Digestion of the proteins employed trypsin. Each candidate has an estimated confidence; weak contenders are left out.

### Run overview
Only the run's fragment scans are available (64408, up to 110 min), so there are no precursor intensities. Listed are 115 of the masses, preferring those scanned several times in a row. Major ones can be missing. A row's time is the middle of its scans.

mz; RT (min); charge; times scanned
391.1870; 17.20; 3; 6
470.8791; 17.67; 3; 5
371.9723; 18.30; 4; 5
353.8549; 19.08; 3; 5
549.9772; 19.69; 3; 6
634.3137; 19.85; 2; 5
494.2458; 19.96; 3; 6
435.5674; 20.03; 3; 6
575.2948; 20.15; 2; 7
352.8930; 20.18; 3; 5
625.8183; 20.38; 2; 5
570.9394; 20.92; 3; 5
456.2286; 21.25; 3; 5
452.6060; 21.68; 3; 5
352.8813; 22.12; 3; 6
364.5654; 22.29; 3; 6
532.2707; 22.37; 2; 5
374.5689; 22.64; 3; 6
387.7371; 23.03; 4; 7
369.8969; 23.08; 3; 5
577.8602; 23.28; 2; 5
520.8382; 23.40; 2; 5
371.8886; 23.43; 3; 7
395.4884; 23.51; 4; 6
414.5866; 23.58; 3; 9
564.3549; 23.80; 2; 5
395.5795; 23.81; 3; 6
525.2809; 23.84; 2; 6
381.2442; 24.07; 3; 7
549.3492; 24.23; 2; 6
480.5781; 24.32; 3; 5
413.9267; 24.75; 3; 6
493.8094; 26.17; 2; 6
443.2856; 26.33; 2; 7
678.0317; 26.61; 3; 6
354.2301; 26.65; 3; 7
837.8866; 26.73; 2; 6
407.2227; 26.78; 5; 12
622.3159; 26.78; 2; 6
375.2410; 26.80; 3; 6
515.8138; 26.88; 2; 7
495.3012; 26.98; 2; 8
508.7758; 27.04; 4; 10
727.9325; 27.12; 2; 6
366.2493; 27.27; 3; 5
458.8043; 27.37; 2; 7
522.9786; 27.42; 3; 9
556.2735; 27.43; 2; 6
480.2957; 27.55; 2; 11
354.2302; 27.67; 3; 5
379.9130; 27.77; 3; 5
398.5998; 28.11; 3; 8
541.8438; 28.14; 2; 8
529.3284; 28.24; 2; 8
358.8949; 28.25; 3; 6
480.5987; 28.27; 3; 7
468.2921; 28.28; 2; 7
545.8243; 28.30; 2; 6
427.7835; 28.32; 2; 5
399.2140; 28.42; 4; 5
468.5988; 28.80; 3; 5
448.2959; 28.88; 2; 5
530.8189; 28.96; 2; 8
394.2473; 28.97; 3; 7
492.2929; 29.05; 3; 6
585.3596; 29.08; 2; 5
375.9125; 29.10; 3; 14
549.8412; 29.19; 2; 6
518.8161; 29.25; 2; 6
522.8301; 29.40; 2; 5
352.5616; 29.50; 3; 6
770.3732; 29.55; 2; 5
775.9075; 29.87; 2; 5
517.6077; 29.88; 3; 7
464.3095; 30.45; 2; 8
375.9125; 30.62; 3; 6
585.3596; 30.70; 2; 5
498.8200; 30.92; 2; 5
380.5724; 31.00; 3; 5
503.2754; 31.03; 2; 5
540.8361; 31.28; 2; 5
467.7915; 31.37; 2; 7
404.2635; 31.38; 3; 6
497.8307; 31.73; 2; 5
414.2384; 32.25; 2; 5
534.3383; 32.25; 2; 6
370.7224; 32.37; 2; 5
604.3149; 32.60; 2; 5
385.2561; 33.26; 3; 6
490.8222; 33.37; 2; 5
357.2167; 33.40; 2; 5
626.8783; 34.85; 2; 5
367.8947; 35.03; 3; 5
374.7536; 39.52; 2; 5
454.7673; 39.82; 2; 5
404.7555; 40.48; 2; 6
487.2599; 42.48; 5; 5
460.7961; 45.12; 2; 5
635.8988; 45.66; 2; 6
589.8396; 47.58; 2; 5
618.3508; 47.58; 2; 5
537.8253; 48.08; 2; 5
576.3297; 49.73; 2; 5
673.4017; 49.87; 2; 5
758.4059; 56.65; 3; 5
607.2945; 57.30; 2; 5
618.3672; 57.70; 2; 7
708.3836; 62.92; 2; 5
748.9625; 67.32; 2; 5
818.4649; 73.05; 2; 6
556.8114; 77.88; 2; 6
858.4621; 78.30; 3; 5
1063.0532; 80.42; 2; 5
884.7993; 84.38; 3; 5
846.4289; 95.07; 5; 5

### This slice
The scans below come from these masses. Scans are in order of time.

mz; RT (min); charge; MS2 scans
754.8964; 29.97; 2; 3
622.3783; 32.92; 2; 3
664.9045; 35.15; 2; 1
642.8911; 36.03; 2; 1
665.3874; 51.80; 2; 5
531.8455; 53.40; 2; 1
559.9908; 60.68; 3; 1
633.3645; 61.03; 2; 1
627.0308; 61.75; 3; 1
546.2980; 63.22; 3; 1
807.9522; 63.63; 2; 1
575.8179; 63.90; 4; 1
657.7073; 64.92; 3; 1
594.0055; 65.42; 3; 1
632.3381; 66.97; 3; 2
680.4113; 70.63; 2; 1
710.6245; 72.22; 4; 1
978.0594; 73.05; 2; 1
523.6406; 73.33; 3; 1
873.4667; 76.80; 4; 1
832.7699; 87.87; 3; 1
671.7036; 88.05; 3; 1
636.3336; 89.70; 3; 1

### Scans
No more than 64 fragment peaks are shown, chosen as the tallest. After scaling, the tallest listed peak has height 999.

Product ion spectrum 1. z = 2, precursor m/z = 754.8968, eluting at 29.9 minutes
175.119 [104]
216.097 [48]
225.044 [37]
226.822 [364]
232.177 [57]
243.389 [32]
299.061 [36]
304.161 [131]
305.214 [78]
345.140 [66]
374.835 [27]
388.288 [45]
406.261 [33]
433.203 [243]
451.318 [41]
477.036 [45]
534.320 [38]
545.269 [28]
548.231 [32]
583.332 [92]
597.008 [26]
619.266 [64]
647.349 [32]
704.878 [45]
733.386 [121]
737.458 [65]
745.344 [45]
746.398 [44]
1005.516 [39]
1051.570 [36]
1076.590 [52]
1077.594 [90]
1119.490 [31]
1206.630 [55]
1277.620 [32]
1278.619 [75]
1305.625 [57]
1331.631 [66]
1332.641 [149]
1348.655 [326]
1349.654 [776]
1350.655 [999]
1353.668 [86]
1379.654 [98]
Possible peptides:
1) TNELK(+304.21)ADEER, very strong
Peak labels: 175.119 = y1+ | 216.097 = b2+ | 304.161 = y2+ | 305.214 = cleaved tag | 345.140 = b3+ | 433.203 = y3+ | 548.231 = y4+ | 619.266 = y5+ | 647.349 = y8++ | 1051.570 = y6+ | 1076.590 = b7+

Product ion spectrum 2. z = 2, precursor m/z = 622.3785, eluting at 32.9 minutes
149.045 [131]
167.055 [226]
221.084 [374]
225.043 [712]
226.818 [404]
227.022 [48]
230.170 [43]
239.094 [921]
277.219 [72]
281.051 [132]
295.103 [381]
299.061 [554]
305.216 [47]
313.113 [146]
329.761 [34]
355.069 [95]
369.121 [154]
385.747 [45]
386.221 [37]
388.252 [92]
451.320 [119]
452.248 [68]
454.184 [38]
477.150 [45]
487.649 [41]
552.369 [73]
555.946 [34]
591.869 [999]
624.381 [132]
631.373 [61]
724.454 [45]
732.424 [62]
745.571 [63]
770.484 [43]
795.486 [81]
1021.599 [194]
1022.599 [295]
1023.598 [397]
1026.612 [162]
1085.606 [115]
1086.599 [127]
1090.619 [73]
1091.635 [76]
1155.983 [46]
Possible peptides:
1) (+304.21)-GSAATTK(+304.21), moderate
Peak labels: 305.216 = cleaved tag | 451.320 = y1+ | 552.369 = y2+ | 724.454 = y4+ | 795.486 = y5+

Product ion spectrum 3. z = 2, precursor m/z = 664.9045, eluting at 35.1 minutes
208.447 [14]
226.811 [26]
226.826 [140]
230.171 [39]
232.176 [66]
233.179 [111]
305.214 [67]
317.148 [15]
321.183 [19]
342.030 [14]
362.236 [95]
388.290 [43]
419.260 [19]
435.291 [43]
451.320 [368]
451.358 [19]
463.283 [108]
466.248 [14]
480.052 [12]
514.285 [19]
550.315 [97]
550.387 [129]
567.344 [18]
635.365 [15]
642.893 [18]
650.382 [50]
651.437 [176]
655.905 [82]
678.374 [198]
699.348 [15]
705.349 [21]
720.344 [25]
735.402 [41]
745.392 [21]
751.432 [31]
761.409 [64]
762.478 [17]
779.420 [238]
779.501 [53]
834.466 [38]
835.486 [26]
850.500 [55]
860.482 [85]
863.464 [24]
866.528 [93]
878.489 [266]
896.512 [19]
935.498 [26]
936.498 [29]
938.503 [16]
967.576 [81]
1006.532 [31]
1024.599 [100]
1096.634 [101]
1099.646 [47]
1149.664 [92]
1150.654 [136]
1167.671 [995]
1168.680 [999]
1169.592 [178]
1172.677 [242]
Possible peptides:
1) (+304.21)-GTSQTVK(+304.21), very strong
Peak labels: 305.214 = cleaved tag | 317.148 = internal TSQ | 362.236 = b1+ | 435.291 = a2+ | 451.320 = y1+ | 463.283 = b2+ | 550.315 = b3+ | 550.387 = y2+ | 650.382 = a4+ | 651.437 = y3+ | 655.905 = prec-H2O++ | 678.374 = b4+ | 751.432 = a5+ | 761.409 = b5-H2O+ | 779.420 = b5+ | 779.501 = y4+ | 850.500 = a6+ | 860.482 = b6-H2O+ | 866.528 = y5+ | 878.489 = b6+ | 967.576 = y6+

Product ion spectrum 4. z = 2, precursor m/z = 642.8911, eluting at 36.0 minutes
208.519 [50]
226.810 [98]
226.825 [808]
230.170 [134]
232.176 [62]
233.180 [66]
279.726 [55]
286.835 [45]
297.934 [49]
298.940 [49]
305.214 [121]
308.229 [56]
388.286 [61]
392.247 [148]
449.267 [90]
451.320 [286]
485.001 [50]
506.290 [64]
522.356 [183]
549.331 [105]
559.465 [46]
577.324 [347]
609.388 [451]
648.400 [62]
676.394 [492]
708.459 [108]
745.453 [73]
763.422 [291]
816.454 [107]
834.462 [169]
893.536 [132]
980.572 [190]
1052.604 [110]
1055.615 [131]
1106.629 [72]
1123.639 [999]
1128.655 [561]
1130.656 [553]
Possible peptides:
1) (+304.21)-SGGAVSAK(+304.21), very strong
Peak labels: 305.214 = cleaved tag | 392.247 = b1+ | 449.267 = b2+ | 451.320 = y1+ | 506.290 = b3+ | 522.356 = y2+ | 549.331 = a4+ | 577.324 = b4+ | 609.388 = y3+ | 648.400 = a5+ | 676.394 = b5+ | 708.459 = y4+ | 763.422 = b6+ | 816.454 = b7-H2O+ | 834.462 = b7+ | 893.536 = y7+

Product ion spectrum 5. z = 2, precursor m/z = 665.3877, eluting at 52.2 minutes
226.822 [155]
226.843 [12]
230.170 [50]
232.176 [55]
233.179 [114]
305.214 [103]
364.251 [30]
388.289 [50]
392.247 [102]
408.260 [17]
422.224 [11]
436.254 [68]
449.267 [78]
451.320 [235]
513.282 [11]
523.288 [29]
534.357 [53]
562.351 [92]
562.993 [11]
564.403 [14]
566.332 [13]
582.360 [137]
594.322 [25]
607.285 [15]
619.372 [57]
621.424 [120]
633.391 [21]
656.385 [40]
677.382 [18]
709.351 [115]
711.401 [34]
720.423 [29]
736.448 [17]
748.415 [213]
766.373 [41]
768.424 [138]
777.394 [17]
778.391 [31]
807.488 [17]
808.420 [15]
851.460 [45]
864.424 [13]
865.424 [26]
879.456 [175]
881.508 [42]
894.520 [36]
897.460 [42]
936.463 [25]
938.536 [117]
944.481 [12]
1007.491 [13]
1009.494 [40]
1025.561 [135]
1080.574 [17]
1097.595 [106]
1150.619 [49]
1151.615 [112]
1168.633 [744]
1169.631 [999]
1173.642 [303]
Possible peptides:
1) (+304.21)-SGLGEMK(+304.21), very strong
Peak labels: 305.214 = cleaved tag | 364.251 = a1+ | 392.247 = b1+ | 449.267 = b2+ | 451.320 = y1+ | 534.357 = a3+ | 562.351 = b3+ | 582.360 = y2+ | 619.372 = b4+ | 656.385 = prec-H2O++ | 711.401 = y3+ | 720.423 = a5+ | 748.415 = b5+ | 768.424 = y4+ | 851.460 = a6+ | 879.456 = b6+ | 881.508 = y5+ | 938.536 = y6+

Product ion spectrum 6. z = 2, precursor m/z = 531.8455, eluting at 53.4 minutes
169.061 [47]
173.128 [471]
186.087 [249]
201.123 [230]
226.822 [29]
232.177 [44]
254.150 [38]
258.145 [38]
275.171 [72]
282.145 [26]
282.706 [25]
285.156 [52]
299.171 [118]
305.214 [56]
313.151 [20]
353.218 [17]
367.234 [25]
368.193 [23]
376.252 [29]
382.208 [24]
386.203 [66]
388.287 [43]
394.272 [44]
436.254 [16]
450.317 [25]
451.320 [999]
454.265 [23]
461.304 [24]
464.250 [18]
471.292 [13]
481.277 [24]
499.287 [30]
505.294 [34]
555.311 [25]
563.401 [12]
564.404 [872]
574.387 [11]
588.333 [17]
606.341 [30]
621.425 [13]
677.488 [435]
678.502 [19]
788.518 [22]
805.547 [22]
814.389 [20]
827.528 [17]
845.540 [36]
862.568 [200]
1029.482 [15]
Possible peptides:
1) TVGQLLK(+304.21), strong
2) TVGQLIK(+304.21), very weak
Leucine and isoleucine cannot be told apart here.
Peak labels, assuming the first: 173.128 = a2+ | 186.087 = internal GQ | 201.123 = b2+ | 258.145 = b3+ | 285.156 = internal VGQ | 299.171 = internal GQL | 305.214 = cleaved tag | 368.193 = b4-H2O+ | 386.203 = b4+ | 451.320 = y1+ | 471.292 = a5+ | 481.277 = b5-H2O+ | 499.287 = b5+ | 564.404 = y2+ | 677.488 = y3+ | 788.518 = y4-NH3+ | 805.547 = y4+ | 845.540 = y5-NH3+ | 862.568 = y5+

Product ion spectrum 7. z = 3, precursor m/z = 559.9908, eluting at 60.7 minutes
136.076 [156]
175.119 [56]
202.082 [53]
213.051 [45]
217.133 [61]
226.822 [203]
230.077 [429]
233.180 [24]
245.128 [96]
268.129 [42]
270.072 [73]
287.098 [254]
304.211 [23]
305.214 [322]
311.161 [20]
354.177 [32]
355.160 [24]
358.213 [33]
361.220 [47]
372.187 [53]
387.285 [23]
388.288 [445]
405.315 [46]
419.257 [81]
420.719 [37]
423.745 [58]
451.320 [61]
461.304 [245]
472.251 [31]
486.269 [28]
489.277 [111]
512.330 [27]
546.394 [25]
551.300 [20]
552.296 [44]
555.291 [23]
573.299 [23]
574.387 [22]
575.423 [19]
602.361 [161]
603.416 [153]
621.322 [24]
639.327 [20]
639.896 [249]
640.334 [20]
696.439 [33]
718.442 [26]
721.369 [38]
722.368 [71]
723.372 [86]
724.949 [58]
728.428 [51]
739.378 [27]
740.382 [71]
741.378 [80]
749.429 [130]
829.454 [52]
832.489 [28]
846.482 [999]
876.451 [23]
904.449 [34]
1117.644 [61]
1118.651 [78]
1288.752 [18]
Possible peptides:
1) NDGIK(+304.21)PFIQSVR, very strong
Peak labels: 175.119 = y1+ | 202.082 = a2+ | 213.051 = b2-NH3+ | 217.133 = internal PF-CO | 230.077 = b2+ | 245.128 = internal PF | 270.072 = b3-NH3+ | 287.098 = b3+ | 305.214 = cleaved tag | 358.213 = internal PFI | 361.220 = y3+ | 423.745 = y7++ | 472.251 = y4-NH3+ | 486.269 = internal PFIQ | 489.277 = y4+ | 546.394 = internal IK(+304.21) | 573.299 = internal PFIQS | 602.361 = y5+ | 603.416 = internal GIK(+304.21) | 639.896 = y8++ | 696.439 = y9++ | 718.442 = internal DGIK(+304.21) | 724.949 = y10++ | 749.429 = y6+ | 829.454 = y7-NH3+ | 832.489 = b5+ | 846.482 = y7+

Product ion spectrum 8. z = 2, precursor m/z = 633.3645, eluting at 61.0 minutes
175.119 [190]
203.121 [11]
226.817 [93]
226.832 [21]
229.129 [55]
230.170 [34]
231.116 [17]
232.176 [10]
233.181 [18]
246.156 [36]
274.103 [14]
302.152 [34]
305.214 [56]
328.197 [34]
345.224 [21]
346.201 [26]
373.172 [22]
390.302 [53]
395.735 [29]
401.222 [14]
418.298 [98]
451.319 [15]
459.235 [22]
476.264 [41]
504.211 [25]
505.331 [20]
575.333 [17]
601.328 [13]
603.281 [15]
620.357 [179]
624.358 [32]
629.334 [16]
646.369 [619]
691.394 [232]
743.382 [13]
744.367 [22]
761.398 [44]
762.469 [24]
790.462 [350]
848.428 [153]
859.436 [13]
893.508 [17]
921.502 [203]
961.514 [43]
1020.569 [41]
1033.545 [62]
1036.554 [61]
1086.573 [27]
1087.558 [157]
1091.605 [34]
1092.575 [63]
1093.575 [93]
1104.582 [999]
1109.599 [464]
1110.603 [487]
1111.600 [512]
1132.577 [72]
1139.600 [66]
Possible peptides:
1) (+304.21)-LSDAVMVAR, very strong
Peak labels: 175.119 = y1+ | 203.121 = internal VM-CO | 229.129 = y2-NH3+ | 231.116 = internal VM | 246.156 = y2+ | 274.103 = internal SDA | 302.152 = internal AVM | 305.214 = cleaved tag | 328.197 = y3-NH3+ | 345.224 = y3+ | 373.172 = internal SDAV | 390.302 = a1+ | 401.222 = internal AVMV | 418.298 = b1+ | 459.235 = y4-NH3+ | 476.264 = y4+ | 505.331 = b2+ | 575.333 = y5+ | 620.357 = b3+ | 624.358 = prec-H2O++ | 646.369 = y6+ | 691.394 = b4+ | 743.382 = y7-H2O+ | 744.367 = y7-NH3+ | 761.398 = y7+ | 762.469 = a5+ | 790.462 = b5+ | 848.428 = y8+ | 893.508 = a6+ | 921.502 = b6+ | 1020.569 = b7+ | 1091.605 = b8+

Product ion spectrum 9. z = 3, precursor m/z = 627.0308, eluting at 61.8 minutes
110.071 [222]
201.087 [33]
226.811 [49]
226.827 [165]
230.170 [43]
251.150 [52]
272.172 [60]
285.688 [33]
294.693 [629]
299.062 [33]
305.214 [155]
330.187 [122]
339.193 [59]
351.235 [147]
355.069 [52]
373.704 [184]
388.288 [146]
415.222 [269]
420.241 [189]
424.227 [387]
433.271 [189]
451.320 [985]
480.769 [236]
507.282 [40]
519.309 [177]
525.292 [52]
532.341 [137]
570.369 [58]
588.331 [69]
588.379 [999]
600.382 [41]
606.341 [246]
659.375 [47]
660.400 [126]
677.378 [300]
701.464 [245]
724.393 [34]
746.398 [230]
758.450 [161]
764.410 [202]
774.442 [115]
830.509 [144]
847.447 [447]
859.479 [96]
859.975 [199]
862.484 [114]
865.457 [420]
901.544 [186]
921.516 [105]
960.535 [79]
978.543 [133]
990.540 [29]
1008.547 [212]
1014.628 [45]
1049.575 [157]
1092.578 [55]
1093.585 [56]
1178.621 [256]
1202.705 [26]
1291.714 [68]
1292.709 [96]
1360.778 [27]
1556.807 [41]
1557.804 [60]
Possible peptides:
1) (+304.21)-DVSASTLAELHK(+304.21), very strong
Peak labels: 110.071 = immonium H | 201.087 = internal AE | 251.150 = internal LH | 294.693 = y2++ | 305.214 = cleaved tag | 351.235 = y3++ | 415.222 = internal TLAE | 420.241 = b1+ | 451.320 = y1+ | 519.309 = b2+ | 570.369 = y2-H2O+ | 588.331 = b3-H2O+ | 588.379 = y2+ | 606.341 = b3+ | 659.375 = b4-H2O+ | 677.378 = b4+ | 701.464 = y3+ | 746.398 = b5-H2O+ | 764.410 = b5+ | 830.509 = y4+ | 847.447 = b6-H2O+ | 865.457 = b6+ | 901.544 = y5+ | 960.535 = b7-H2O+ | 978.543 = b7+ | 1014.628 = y6+ | 1049.575 = b8+ | 1178.621 = b9+ | 1202.705 = y8+ | 1291.714 = b10+ | 1292.709 = b10+ isotope | 1360.778 = y10+

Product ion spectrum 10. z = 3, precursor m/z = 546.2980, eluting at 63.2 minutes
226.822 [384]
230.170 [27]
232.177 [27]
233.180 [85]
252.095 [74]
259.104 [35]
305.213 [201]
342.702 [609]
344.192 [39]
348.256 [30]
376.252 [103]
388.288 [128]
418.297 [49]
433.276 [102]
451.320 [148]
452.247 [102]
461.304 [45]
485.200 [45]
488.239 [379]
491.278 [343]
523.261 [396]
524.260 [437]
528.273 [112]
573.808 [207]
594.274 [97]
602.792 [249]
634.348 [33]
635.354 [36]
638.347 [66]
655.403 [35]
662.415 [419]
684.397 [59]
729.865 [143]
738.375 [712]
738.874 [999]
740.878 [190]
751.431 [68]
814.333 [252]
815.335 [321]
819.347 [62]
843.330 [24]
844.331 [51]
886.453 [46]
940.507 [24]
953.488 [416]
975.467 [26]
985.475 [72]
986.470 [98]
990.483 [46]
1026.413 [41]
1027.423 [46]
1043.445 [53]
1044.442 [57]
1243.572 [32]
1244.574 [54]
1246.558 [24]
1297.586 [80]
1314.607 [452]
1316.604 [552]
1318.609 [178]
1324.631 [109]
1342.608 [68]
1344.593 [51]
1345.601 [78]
Possible peptides:
1) (+304.21)-ADFLSDPNK(+304.21) with a sodium ion in place of a proton (+21.982 Da) (unlocalised), weak
Peak labels: 305.213 = cleaved tag | 348.256 = a1+ | 376.252 = b1+ | 451.320 = y1+ | 491.278 = b2+ | 573.808 = y7++ | 638.347 = b3+ | 662.415 = y3+ | 751.431 = b4+ | 886.453 = y5+ | 975.467 = b6+

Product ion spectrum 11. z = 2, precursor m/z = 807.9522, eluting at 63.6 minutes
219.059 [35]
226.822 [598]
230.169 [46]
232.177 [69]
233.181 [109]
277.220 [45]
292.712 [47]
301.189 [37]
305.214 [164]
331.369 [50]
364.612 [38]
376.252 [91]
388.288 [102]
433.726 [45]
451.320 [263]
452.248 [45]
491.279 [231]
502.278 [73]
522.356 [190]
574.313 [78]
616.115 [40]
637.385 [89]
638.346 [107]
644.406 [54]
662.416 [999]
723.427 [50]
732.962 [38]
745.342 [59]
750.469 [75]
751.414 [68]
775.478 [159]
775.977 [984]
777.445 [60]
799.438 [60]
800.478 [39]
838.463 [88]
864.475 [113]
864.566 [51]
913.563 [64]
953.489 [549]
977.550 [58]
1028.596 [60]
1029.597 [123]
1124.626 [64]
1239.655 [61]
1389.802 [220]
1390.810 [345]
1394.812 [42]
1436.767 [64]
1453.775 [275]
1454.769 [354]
Possible peptides:
1) (+304.21)-ADFLSDPNK(+304.21), very strong
Peak labels: 305.214 = cleaved tag | 376.252 = b1+ | 451.320 = y1+ | 491.279 = b2+ | 638.346 = b3+ | 644.406 = y3-H2O+ | 662.416 = y3+ | 777.445 = y4+ | 799.438 = prec-NH3++ | 838.463 = b5+ | 864.475 = y5+ | 953.489 = b6+ | 977.550 = y6+ | 1124.626 = y7+ | 1239.655 = y8+

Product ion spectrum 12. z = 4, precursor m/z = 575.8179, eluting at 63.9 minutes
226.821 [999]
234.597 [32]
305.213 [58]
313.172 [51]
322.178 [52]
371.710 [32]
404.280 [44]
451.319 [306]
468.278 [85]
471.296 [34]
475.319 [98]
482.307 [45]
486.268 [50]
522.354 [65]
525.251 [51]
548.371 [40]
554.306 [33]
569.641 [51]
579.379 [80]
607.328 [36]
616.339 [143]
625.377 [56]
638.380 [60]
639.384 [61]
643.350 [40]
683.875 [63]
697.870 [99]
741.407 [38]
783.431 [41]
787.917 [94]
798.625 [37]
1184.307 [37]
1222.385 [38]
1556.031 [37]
Possible peptides:
1) (+304.21)-VAVWADREYPTEGAK(+304.21), very strong
Peak labels: 305.213 = cleaved tag | 404.280 = b1+ | 451.319 = y1+ | 475.319 = b2+ | 522.354 = y2+ | 579.379 = y3+ | 607.328 = b8-H2O++ | 616.339 = b8++ | 697.870 = b9++ | 787.917 = b11-H2O++

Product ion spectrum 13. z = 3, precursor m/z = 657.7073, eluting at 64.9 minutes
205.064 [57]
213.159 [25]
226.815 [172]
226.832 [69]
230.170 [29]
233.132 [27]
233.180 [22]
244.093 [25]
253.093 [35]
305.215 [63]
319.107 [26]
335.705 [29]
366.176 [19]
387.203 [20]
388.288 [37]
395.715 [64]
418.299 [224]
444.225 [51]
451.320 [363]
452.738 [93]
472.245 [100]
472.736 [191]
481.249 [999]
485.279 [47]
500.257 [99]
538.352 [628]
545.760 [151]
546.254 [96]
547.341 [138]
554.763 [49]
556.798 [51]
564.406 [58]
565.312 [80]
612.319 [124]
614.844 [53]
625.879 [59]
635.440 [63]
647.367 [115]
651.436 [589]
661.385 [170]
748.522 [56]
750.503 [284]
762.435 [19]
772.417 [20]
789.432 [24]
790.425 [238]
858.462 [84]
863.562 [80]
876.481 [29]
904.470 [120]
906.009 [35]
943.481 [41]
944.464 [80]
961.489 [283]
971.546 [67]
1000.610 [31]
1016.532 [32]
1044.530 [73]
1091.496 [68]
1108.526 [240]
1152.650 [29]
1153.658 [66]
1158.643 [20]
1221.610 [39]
Possible peptides:
1) (+304.21)-IENENGM(+15.99)IVLSK(+304.21), very strong
Peak labels: 205.064 = internal GM(+15.99) | 213.159 = internal IV | 244.093 = internal EN | 305.215 = cleaved tag | 319.107 = internal NGM(+15.99) | 418.299 = b1+ | 451.320 = y1+ | 538.352 = y2+ | 547.341 = b2+ | 651.436 = y3+ | 661.385 = b3+ | 750.503 = y4+ | 762.435 = a4+ | 772.417 = b4-H2O+ | 790.425 = b4+ | 904.470 = b5+ | 943.481 = b6-H2O+ | 944.464 = b6-NH3+ | 961.489 = b6+ | 1044.530 = b7-CH4SO+ | 1091.496 = b7-NH3+ | 1108.526 = b7+ | 1221.610 = b8+

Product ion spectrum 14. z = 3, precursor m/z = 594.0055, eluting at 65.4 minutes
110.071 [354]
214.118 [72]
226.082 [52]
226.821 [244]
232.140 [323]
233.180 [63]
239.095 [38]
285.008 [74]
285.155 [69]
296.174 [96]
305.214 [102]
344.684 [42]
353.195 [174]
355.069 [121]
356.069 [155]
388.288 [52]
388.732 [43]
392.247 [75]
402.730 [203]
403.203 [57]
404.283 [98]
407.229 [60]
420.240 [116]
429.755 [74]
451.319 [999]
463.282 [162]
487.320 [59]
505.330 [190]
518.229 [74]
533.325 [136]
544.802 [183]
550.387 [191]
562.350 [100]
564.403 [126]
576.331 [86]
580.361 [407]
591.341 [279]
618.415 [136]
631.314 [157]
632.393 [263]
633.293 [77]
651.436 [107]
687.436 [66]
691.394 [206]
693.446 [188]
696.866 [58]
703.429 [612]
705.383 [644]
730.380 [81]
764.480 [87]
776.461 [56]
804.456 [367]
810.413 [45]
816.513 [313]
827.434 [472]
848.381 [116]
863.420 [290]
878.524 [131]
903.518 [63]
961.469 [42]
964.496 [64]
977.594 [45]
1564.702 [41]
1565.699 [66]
Possible peptides:
1) (+304.21)-DLVAIHPVLN(+0.98)GNGR, strong
Peak labels: 110.071 = immonium H | 232.140 = y2+ | 305.214 = cleaved tag | 392.247 = a1+ | 403.203 = y4+ | 420.240 = b1+ | 505.330 = a2+ | 518.229 = y5+ | 533.325 = b2+ | 631.314 = y6+ | 632.393 = b3+ | 703.429 = b4+ | 730.380 = y7+ | 810.413 = y8-NH3+ | 816.513 = b5+ | 827.434 = y8+ | 964.496 = y9+

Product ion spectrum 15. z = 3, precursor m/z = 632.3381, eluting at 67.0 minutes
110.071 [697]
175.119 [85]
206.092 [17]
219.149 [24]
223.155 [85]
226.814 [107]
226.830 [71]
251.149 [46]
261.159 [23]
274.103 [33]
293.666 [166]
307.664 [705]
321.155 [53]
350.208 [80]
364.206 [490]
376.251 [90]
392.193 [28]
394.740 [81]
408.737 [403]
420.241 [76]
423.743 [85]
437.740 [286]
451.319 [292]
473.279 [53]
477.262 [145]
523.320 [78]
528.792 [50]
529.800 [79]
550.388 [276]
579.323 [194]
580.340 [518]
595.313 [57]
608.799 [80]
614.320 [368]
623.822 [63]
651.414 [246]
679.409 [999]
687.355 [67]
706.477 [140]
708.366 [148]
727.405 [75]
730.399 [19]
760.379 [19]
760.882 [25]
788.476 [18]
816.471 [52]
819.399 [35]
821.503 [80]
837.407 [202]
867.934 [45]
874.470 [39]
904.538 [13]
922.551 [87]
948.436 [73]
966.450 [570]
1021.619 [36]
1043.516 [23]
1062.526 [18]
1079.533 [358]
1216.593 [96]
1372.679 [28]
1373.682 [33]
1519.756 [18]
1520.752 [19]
Possible peptides:
1) (+304.21)-AFGVHIEEEGLAYR, very strong
Peak labels: 110.071 = immonium H | 175.119 = y1+ | 223.155 = internal HI-CO | 251.149 = internal HI | 321.155 = y2-NH3+ | 376.251 = b1+ | 392.193 = y3-NH3+ | 408.737 = b5++ | 523.320 = b2+ | 529.800 = b7++ | 579.323 = y5+ | 580.340 = b3+ | 608.799 = y10++ | 651.414 = a4+ | 679.409 = b4+ | 687.355 = b10++ | 708.366 = y6+ | 760.379 = y13++ | 760.882 = y13++ isotope | 788.476 = a5+ | 816.471 = b5+ | 819.399 = y7-H2O+ | 837.407 = y7+ | 948.436 = y8-H2O+ | 966.450 = y8+ | 1079.533 = y9+ | 1216.593 = y10+ | 1372.679 = y12+ | 1373.682 = y12+ isotope | 1519.756 = y13+ | 1520.752 = y13+ isotope

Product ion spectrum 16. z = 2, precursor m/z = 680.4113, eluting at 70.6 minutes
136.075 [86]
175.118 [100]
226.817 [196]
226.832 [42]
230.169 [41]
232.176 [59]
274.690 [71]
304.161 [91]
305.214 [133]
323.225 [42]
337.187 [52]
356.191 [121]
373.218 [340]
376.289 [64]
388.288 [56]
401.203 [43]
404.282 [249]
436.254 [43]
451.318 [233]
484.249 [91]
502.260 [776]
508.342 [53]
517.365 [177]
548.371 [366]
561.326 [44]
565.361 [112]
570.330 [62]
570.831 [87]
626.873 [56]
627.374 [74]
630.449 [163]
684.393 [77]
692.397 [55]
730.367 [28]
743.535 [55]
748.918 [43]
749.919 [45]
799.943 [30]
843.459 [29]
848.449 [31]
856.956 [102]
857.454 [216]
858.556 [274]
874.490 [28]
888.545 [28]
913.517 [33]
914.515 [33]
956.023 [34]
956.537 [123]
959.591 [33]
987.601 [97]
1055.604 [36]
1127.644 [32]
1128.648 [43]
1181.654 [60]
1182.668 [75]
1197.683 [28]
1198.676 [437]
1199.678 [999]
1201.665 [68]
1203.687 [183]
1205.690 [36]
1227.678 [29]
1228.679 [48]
Possible peptides:
1) (+304.21)-VLILDEPTR, moderate
2) (+304.21)-VILLDEPTR, very weak
Leucine and isoleucine cannot be told apart here.
Peak labels, assuming the first: 175.118 = y1+ | 305.214 = cleaved tag | 356.191 = y3-NH3+ | 373.218 = y3+ | 376.289 = a1+ | 404.282 = b1+ | 484.249 = y4-H2O+ | 502.260 = y4+ | 517.365 = b2+ | 630.449 = b3+ | 730.367 = y6+ | 743.535 = b4+ | 843.459 = y7+ | 858.556 = b5+ | 956.537 = y8+ | 987.601 = b6+

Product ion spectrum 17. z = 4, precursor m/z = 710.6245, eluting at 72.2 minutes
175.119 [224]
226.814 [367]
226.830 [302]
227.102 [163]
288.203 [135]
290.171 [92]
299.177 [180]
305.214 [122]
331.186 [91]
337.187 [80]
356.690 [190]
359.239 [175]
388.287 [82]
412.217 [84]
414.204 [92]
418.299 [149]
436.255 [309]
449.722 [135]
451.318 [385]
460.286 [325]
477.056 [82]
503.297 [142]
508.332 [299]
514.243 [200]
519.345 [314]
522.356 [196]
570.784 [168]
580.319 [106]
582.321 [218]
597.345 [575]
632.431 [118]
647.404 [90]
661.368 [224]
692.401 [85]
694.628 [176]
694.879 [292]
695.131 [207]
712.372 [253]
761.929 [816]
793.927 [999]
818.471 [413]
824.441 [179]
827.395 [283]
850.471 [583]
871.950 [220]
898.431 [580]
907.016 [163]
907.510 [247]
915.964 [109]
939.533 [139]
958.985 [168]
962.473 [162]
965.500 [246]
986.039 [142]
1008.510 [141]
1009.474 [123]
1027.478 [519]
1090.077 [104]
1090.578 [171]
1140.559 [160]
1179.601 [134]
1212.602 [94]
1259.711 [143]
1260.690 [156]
Possible peptides:
1) (+304.21)-LTIQVRPPM(+15.99)DDLLEADDHTIAR, strong
Peak labels: 175.119 = y1+ | 290.171 = y5-H2O++ | 299.177 = y5++ | 305.214 = cleaved tag | 356.690 = y6++ | 359.239 = y3+ | 414.204 = y7++ | 418.299 = b1+ | 449.722 = y8++ | 460.286 = y4+ | 508.332 = b6++ | 514.243 = y9++ | 519.345 = b2+ | 570.784 = y10++ | 580.319 = y5-NH3+ | 597.345 = y5+ | 632.431 = b3+ | 694.628 = prec-CH4SO++++ | 694.879 = prec-CH4SO++++ isotope | 695.131 = prec-CH4SO++++ 2nd isotope | 712.372 = y6+ | 793.927 = b11++ | 827.395 = y7+ | 850.471 = b12++ | 898.431 = y8+ | 907.016 = b13++ | 907.510 = b13++ isotope | 1009.474 = y9-H2O+ | 1027.478 = y9+ | 1140.559 = y10+

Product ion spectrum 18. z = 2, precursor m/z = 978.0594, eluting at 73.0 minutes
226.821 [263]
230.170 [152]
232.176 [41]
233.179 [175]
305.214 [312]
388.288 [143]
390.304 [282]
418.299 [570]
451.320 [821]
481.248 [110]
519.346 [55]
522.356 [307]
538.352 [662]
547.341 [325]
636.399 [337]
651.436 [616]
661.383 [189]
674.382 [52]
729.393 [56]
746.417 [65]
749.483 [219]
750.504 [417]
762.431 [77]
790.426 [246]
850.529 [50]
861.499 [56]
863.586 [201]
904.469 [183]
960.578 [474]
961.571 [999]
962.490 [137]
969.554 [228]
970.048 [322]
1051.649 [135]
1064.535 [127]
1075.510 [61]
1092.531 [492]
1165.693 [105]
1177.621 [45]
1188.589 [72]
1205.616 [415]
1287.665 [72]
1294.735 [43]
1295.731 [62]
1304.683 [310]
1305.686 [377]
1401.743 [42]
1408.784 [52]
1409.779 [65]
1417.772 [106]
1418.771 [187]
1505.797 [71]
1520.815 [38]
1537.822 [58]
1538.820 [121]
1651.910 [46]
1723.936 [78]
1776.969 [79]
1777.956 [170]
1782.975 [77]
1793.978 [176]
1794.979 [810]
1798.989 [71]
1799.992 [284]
Compared with scan 13, this peptide measures about 16.00 Da lighter. The peaks in common include scan 13's b2+, b3+, b4+, b5+, y1+, y2+, y3+ and y4+. Moved by the same mass: scan 13's b7+ to 1092.531, b8+ to 1205.616.
Possible peptides:
1) (+304.21)-IENENGMIVLSK(+304.21), very strong
Peak labels: 305.214 = cleaved tag | 390.304 = a1+ | 418.299 = b1+ | 451.320 = y1+ | 519.346 = a2+ | 538.352 = y2+ | 547.341 = b2+ | 651.436 = y3+ | 661.383 = b3+ | 750.504 = y4+ | 762.431 = a4+ | 790.426 = b4+ | 863.586 = y5+ | 904.469 = b5+ | 969.554 = prec-NH3++ | 970.048 = prec-NH3++ isotope | 1051.649 = y7+ | 1064.535 = a7+ | 1075.510 = b7-NH3+ | 1092.531 = b7+ | 1165.693 = y8+ | 1177.621 = a8+ | 1188.589 = b8-NH3+ | 1205.616 = b8+ | 1287.665 = b9-NH3+ | 1294.735 = y9+ | 1295.731 = y9+ isotope | 1304.683 = b9+ | 1305.686 = b9+ isotope | 1408.784 = y10+ | 1409.779 = y10+ isotope | 1417.772 = b10+ | 1537.822 = y11+

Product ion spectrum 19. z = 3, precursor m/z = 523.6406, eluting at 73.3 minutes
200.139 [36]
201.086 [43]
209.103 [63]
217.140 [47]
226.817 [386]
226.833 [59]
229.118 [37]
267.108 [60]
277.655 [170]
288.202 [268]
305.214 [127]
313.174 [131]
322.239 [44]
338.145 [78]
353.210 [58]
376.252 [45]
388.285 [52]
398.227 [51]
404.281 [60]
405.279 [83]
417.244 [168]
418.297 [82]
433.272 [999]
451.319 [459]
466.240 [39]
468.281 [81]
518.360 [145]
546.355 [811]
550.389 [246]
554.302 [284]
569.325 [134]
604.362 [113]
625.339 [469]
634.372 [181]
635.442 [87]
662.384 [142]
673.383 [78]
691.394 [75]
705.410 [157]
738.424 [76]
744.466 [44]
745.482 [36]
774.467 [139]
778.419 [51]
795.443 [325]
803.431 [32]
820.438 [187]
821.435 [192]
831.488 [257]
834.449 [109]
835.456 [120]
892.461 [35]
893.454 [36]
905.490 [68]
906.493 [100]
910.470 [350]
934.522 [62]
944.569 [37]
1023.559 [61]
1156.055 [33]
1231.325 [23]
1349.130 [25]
Possible peptides:
1) (+304.21)-QLIDGIAHELR, very strong
Peak labels: 209.103 = internal AH | 229.118 = internal ID | 267.108 = internal HE | 277.655 = y4++ | 288.202 = y2+ | 305.214 = cleaved tag | 313.174 = y5++ | 338.145 = internal AHE | 398.227 = y7++ | 405.279 = a1+ | 417.244 = y3+ | 433.272 = b1+ | 518.360 = a2+ | 546.355 = b2+ | 554.302 = y4+ | 625.339 = y5+ | 738.424 = y6+ | 774.467 = b4+ | 778.419 = y7-NH3+ | 795.443 = y7+ | 831.488 = b5+ | 892.461 = y8-H2O+ | 910.470 = y8+ | 944.569 = b6+ | 1023.559 = y9+

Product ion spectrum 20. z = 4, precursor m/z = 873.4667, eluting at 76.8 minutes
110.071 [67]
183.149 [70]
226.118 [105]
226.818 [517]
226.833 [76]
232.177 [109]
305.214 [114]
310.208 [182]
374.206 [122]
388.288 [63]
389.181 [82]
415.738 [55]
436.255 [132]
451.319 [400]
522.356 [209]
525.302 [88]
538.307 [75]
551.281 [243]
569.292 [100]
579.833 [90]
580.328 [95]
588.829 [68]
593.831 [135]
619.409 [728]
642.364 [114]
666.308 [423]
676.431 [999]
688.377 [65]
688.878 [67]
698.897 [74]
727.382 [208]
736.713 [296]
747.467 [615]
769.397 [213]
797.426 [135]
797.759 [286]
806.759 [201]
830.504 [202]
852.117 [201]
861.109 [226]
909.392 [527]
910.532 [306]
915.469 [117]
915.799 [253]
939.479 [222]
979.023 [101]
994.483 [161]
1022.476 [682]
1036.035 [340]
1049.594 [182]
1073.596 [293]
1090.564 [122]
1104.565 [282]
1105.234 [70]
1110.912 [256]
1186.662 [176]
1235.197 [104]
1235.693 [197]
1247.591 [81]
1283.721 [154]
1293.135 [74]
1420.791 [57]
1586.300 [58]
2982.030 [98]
Possible peptides:
1) (+304.21)-MDN(+0.98)GEGLPQYIK(+304.21)DHPIYYAGPAK(+304.21), very strong
Peak labels: 110.071 = immonium H | 226.118 = internal PQ | 305.214 = cleaved tag | 310.208 = y3++ | 374.206 = internal PIY | 389.181 = internal PQY | 436.255 = b1+ | 451.319 = y1+ | 522.356 = y2+ | 551.281 = b2+ | 619.409 = y3+ | 642.364 = y9++ | 666.308 = b3+ | 676.431 = y4+ | 736.713 = b14+++ | 747.467 = y5+ | 806.759 = b16+++ | 861.109 = b17+++ | 909.392 = b6+ | 910.532 = y6+ | 915.469 = b18+++ | 915.799 = b18+++ isotope | 994.483 = a7+ | 1022.476 = b7+ | 1036.035 = b13++ | 1049.594 = internal PQYIK(+304.21)D | 1073.596 = y7+ | 1104.565 = b14++ | 1235.197 = y16++ | 1235.693 = y16++ isotope | 1247.591 = b9+ | 1283.721 = y9+ | 1420.791 = y10+

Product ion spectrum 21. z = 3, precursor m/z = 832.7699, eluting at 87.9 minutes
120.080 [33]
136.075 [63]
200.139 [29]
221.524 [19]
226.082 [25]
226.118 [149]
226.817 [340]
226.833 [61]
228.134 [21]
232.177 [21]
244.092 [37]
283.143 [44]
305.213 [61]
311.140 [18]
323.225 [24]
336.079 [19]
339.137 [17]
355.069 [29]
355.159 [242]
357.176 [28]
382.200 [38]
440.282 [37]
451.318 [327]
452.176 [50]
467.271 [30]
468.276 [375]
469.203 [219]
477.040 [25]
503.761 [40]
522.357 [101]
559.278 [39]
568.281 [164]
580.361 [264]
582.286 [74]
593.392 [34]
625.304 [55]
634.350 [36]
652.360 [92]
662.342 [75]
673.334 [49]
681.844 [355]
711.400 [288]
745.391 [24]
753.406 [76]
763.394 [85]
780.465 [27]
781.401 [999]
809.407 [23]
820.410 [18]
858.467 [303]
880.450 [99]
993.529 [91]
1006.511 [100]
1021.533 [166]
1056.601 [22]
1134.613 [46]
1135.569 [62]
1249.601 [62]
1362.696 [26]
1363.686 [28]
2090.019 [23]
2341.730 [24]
Possible peptides:
1) (+304.21)-YPSEPQENLLYFMEK(+304.21), very strong
Peak labels: 120.080 = immonium F | 136.075 = immonium Y | 200.139 = internal NL-CO | 226.082 = internal EN-H2O | 226.118 = internal PQ | 228.134 = internal NL | 244.092 = internal EN | 283.143 = internal YF-CO | 305.213 = cleaved tag | 311.140 = internal YF | 355.159 = internal EPQ | 357.176 = internal ENL | 440.282 = a1+ | 451.318 = y1+ | 468.276 = b1+ | 469.203 = internal PQEN | 580.361 = y2+ | 582.286 = internal PQENL | 634.350 = b3-H2O+ | 652.360 = b3+ | 711.400 = y3+ | 753.406 = a4+ | 763.394 = b4-H2O+ | 781.401 = b4+ | 858.467 = y4+ | 1006.511 = b6+ | 1021.533 = y5+ | 1134.613 = y6+ | 1249.601 = b8+

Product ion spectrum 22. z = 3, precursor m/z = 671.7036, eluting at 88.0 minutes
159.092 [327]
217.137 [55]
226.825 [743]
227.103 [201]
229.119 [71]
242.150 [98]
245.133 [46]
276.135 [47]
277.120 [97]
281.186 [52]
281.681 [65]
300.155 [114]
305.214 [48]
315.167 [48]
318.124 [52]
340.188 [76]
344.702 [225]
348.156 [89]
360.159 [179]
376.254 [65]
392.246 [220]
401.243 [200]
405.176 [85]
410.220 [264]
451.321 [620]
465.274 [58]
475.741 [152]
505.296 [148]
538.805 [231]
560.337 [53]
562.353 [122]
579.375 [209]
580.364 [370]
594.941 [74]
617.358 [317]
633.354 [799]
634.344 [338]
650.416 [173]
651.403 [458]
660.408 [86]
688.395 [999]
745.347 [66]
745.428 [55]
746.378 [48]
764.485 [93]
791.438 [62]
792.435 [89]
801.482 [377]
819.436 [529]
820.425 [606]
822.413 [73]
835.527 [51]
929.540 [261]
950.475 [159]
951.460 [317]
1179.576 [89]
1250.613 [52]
Possible peptides:
1) (+304.21)-AEQWMLDALAQ(+0.98)K(+304.21), moderate
2) (+304.21)-AEQWMIDALAQ(+0.98)K(+304.21), very weak
Leucine and isoleucine cannot be told apart here.
Peak labels, assuming the first: 159.092 = immonium W | 300.155 = internal LDA | 305.214 = cleaved tag | 360.159 = internal MLD | 376.254 = b1+ | 451.321 = y1+ | 505.296 = b2+ | 562.353 = y2-H2O+ | 580.364 = y2+ | 633.354 = b3+ | 651.403 = y3+ | 764.485 = y4+ | 791.438 = a4+ | 819.436 = b4+ | 835.527 = y5+ | 950.475 = b5+

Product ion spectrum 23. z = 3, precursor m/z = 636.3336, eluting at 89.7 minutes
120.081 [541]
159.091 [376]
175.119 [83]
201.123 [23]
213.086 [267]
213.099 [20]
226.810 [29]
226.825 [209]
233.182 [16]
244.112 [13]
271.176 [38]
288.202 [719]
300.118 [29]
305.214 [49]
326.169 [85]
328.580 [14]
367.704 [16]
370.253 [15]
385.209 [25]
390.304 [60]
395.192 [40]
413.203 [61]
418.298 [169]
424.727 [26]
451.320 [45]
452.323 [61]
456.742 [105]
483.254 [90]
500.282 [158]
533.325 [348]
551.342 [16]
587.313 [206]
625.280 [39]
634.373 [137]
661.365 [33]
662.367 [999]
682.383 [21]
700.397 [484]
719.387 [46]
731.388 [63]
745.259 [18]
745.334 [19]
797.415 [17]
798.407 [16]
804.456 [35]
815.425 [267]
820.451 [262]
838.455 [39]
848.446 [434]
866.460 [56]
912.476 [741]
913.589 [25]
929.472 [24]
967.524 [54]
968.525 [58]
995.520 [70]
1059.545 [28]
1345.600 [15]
Possible peptides:
1) (+304.21)-IDEWFPDLSPDLR, very strong
Peak labels: 120.081 = immonium F | 159.091 = immonium W | 175.119 = y1+ | 201.123 = internal LS | 213.086 = internal PD | 271.176 = y2-NH3+ | 288.202 = y2+ | 300.118 = internal SPD | 305.214 = cleaved tag | 326.169 = internal PDL | 390.304 = a1+ | 413.203 = internal PDLS | 418.298 = b1+ | 456.742 = y8++ | 483.254 = y4-NH3+ | 500.282 = y4+ | 533.325 = b2+ | 587.313 = y5+ | 625.280 = internal PDLSPD | 634.373 = a3+ | 662.367 = b3+ | 682.383 = y6-H2O+ | 700.397 = y6+ | 797.415 = y7-H2O+ | 815.425 = y7+ | 820.451 = a4+ | 848.446 = b4+ | 912.476 = y8+ | 967.524 = a5+ | 968.525 = a5+ isotope | 995.520 = b5+ | 1059.545 = y9+

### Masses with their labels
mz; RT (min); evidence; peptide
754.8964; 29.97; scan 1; TNELK(+304.21)ADEER
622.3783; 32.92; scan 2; (+304.21)-GSAATTK(+304.21) (uncertain)
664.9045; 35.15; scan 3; (+304.21)-GTSQTVK(+304.21)
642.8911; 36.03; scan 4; (+304.21)-SGGAVSAK(+304.21)
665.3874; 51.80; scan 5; (+304.21)-SGLGEMK(+304.21)
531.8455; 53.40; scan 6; TVGQLLK(+304.21)
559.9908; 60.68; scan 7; NDGIK(+304.21)PFIQSVR
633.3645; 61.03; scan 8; (+304.21)-LSDAVMVAR
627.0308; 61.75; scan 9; (+304.21)-DVSASTLAELHK(+304.21)
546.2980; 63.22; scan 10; (+304.21)-ADFLSDPNK(+304.21) and a sodium ion in place of a proton (+21.982 Da), position not fixed by the fragments (only a guess)
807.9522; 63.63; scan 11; (+304.21)-ADFLSDPNK(+304.21)
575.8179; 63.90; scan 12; (+304.21)-VAVWADREYPTEGAK(+304.21)
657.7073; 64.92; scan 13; (+304.21)-IENENGM(+15.99)IVLSK(+304.21)
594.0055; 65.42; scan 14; (+304.21)-DLVAIHPVLN(+0.98)GNGR
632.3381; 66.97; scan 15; (+304.21)-AFGVHIEEEGLAYR
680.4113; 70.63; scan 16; (+304.21)-VLILDEPTR (I or L uncertain)
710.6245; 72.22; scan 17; (+304.21)-LTIQVRPPM(+15.99)DDLLEADDHTIAR
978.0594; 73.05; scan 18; (+304.21)-IENENGMIVLSK(+304.21)
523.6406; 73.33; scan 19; (+304.21)-QLIDGIAHELR
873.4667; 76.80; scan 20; (+304.21)-MDN(+0.98)GEGLPQYIK(+304.21)DHPIYYAGPAK(+304.21)
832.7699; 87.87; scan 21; (+304.21)-YPSEPQENLLYFMEK(+304.21)
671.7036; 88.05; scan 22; (+304.21)-AEQWMLDALAQ(+0.98)K(+304.21) (I or L uncertain)
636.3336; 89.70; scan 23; (+304.21)-IDEWFPDLSPDLR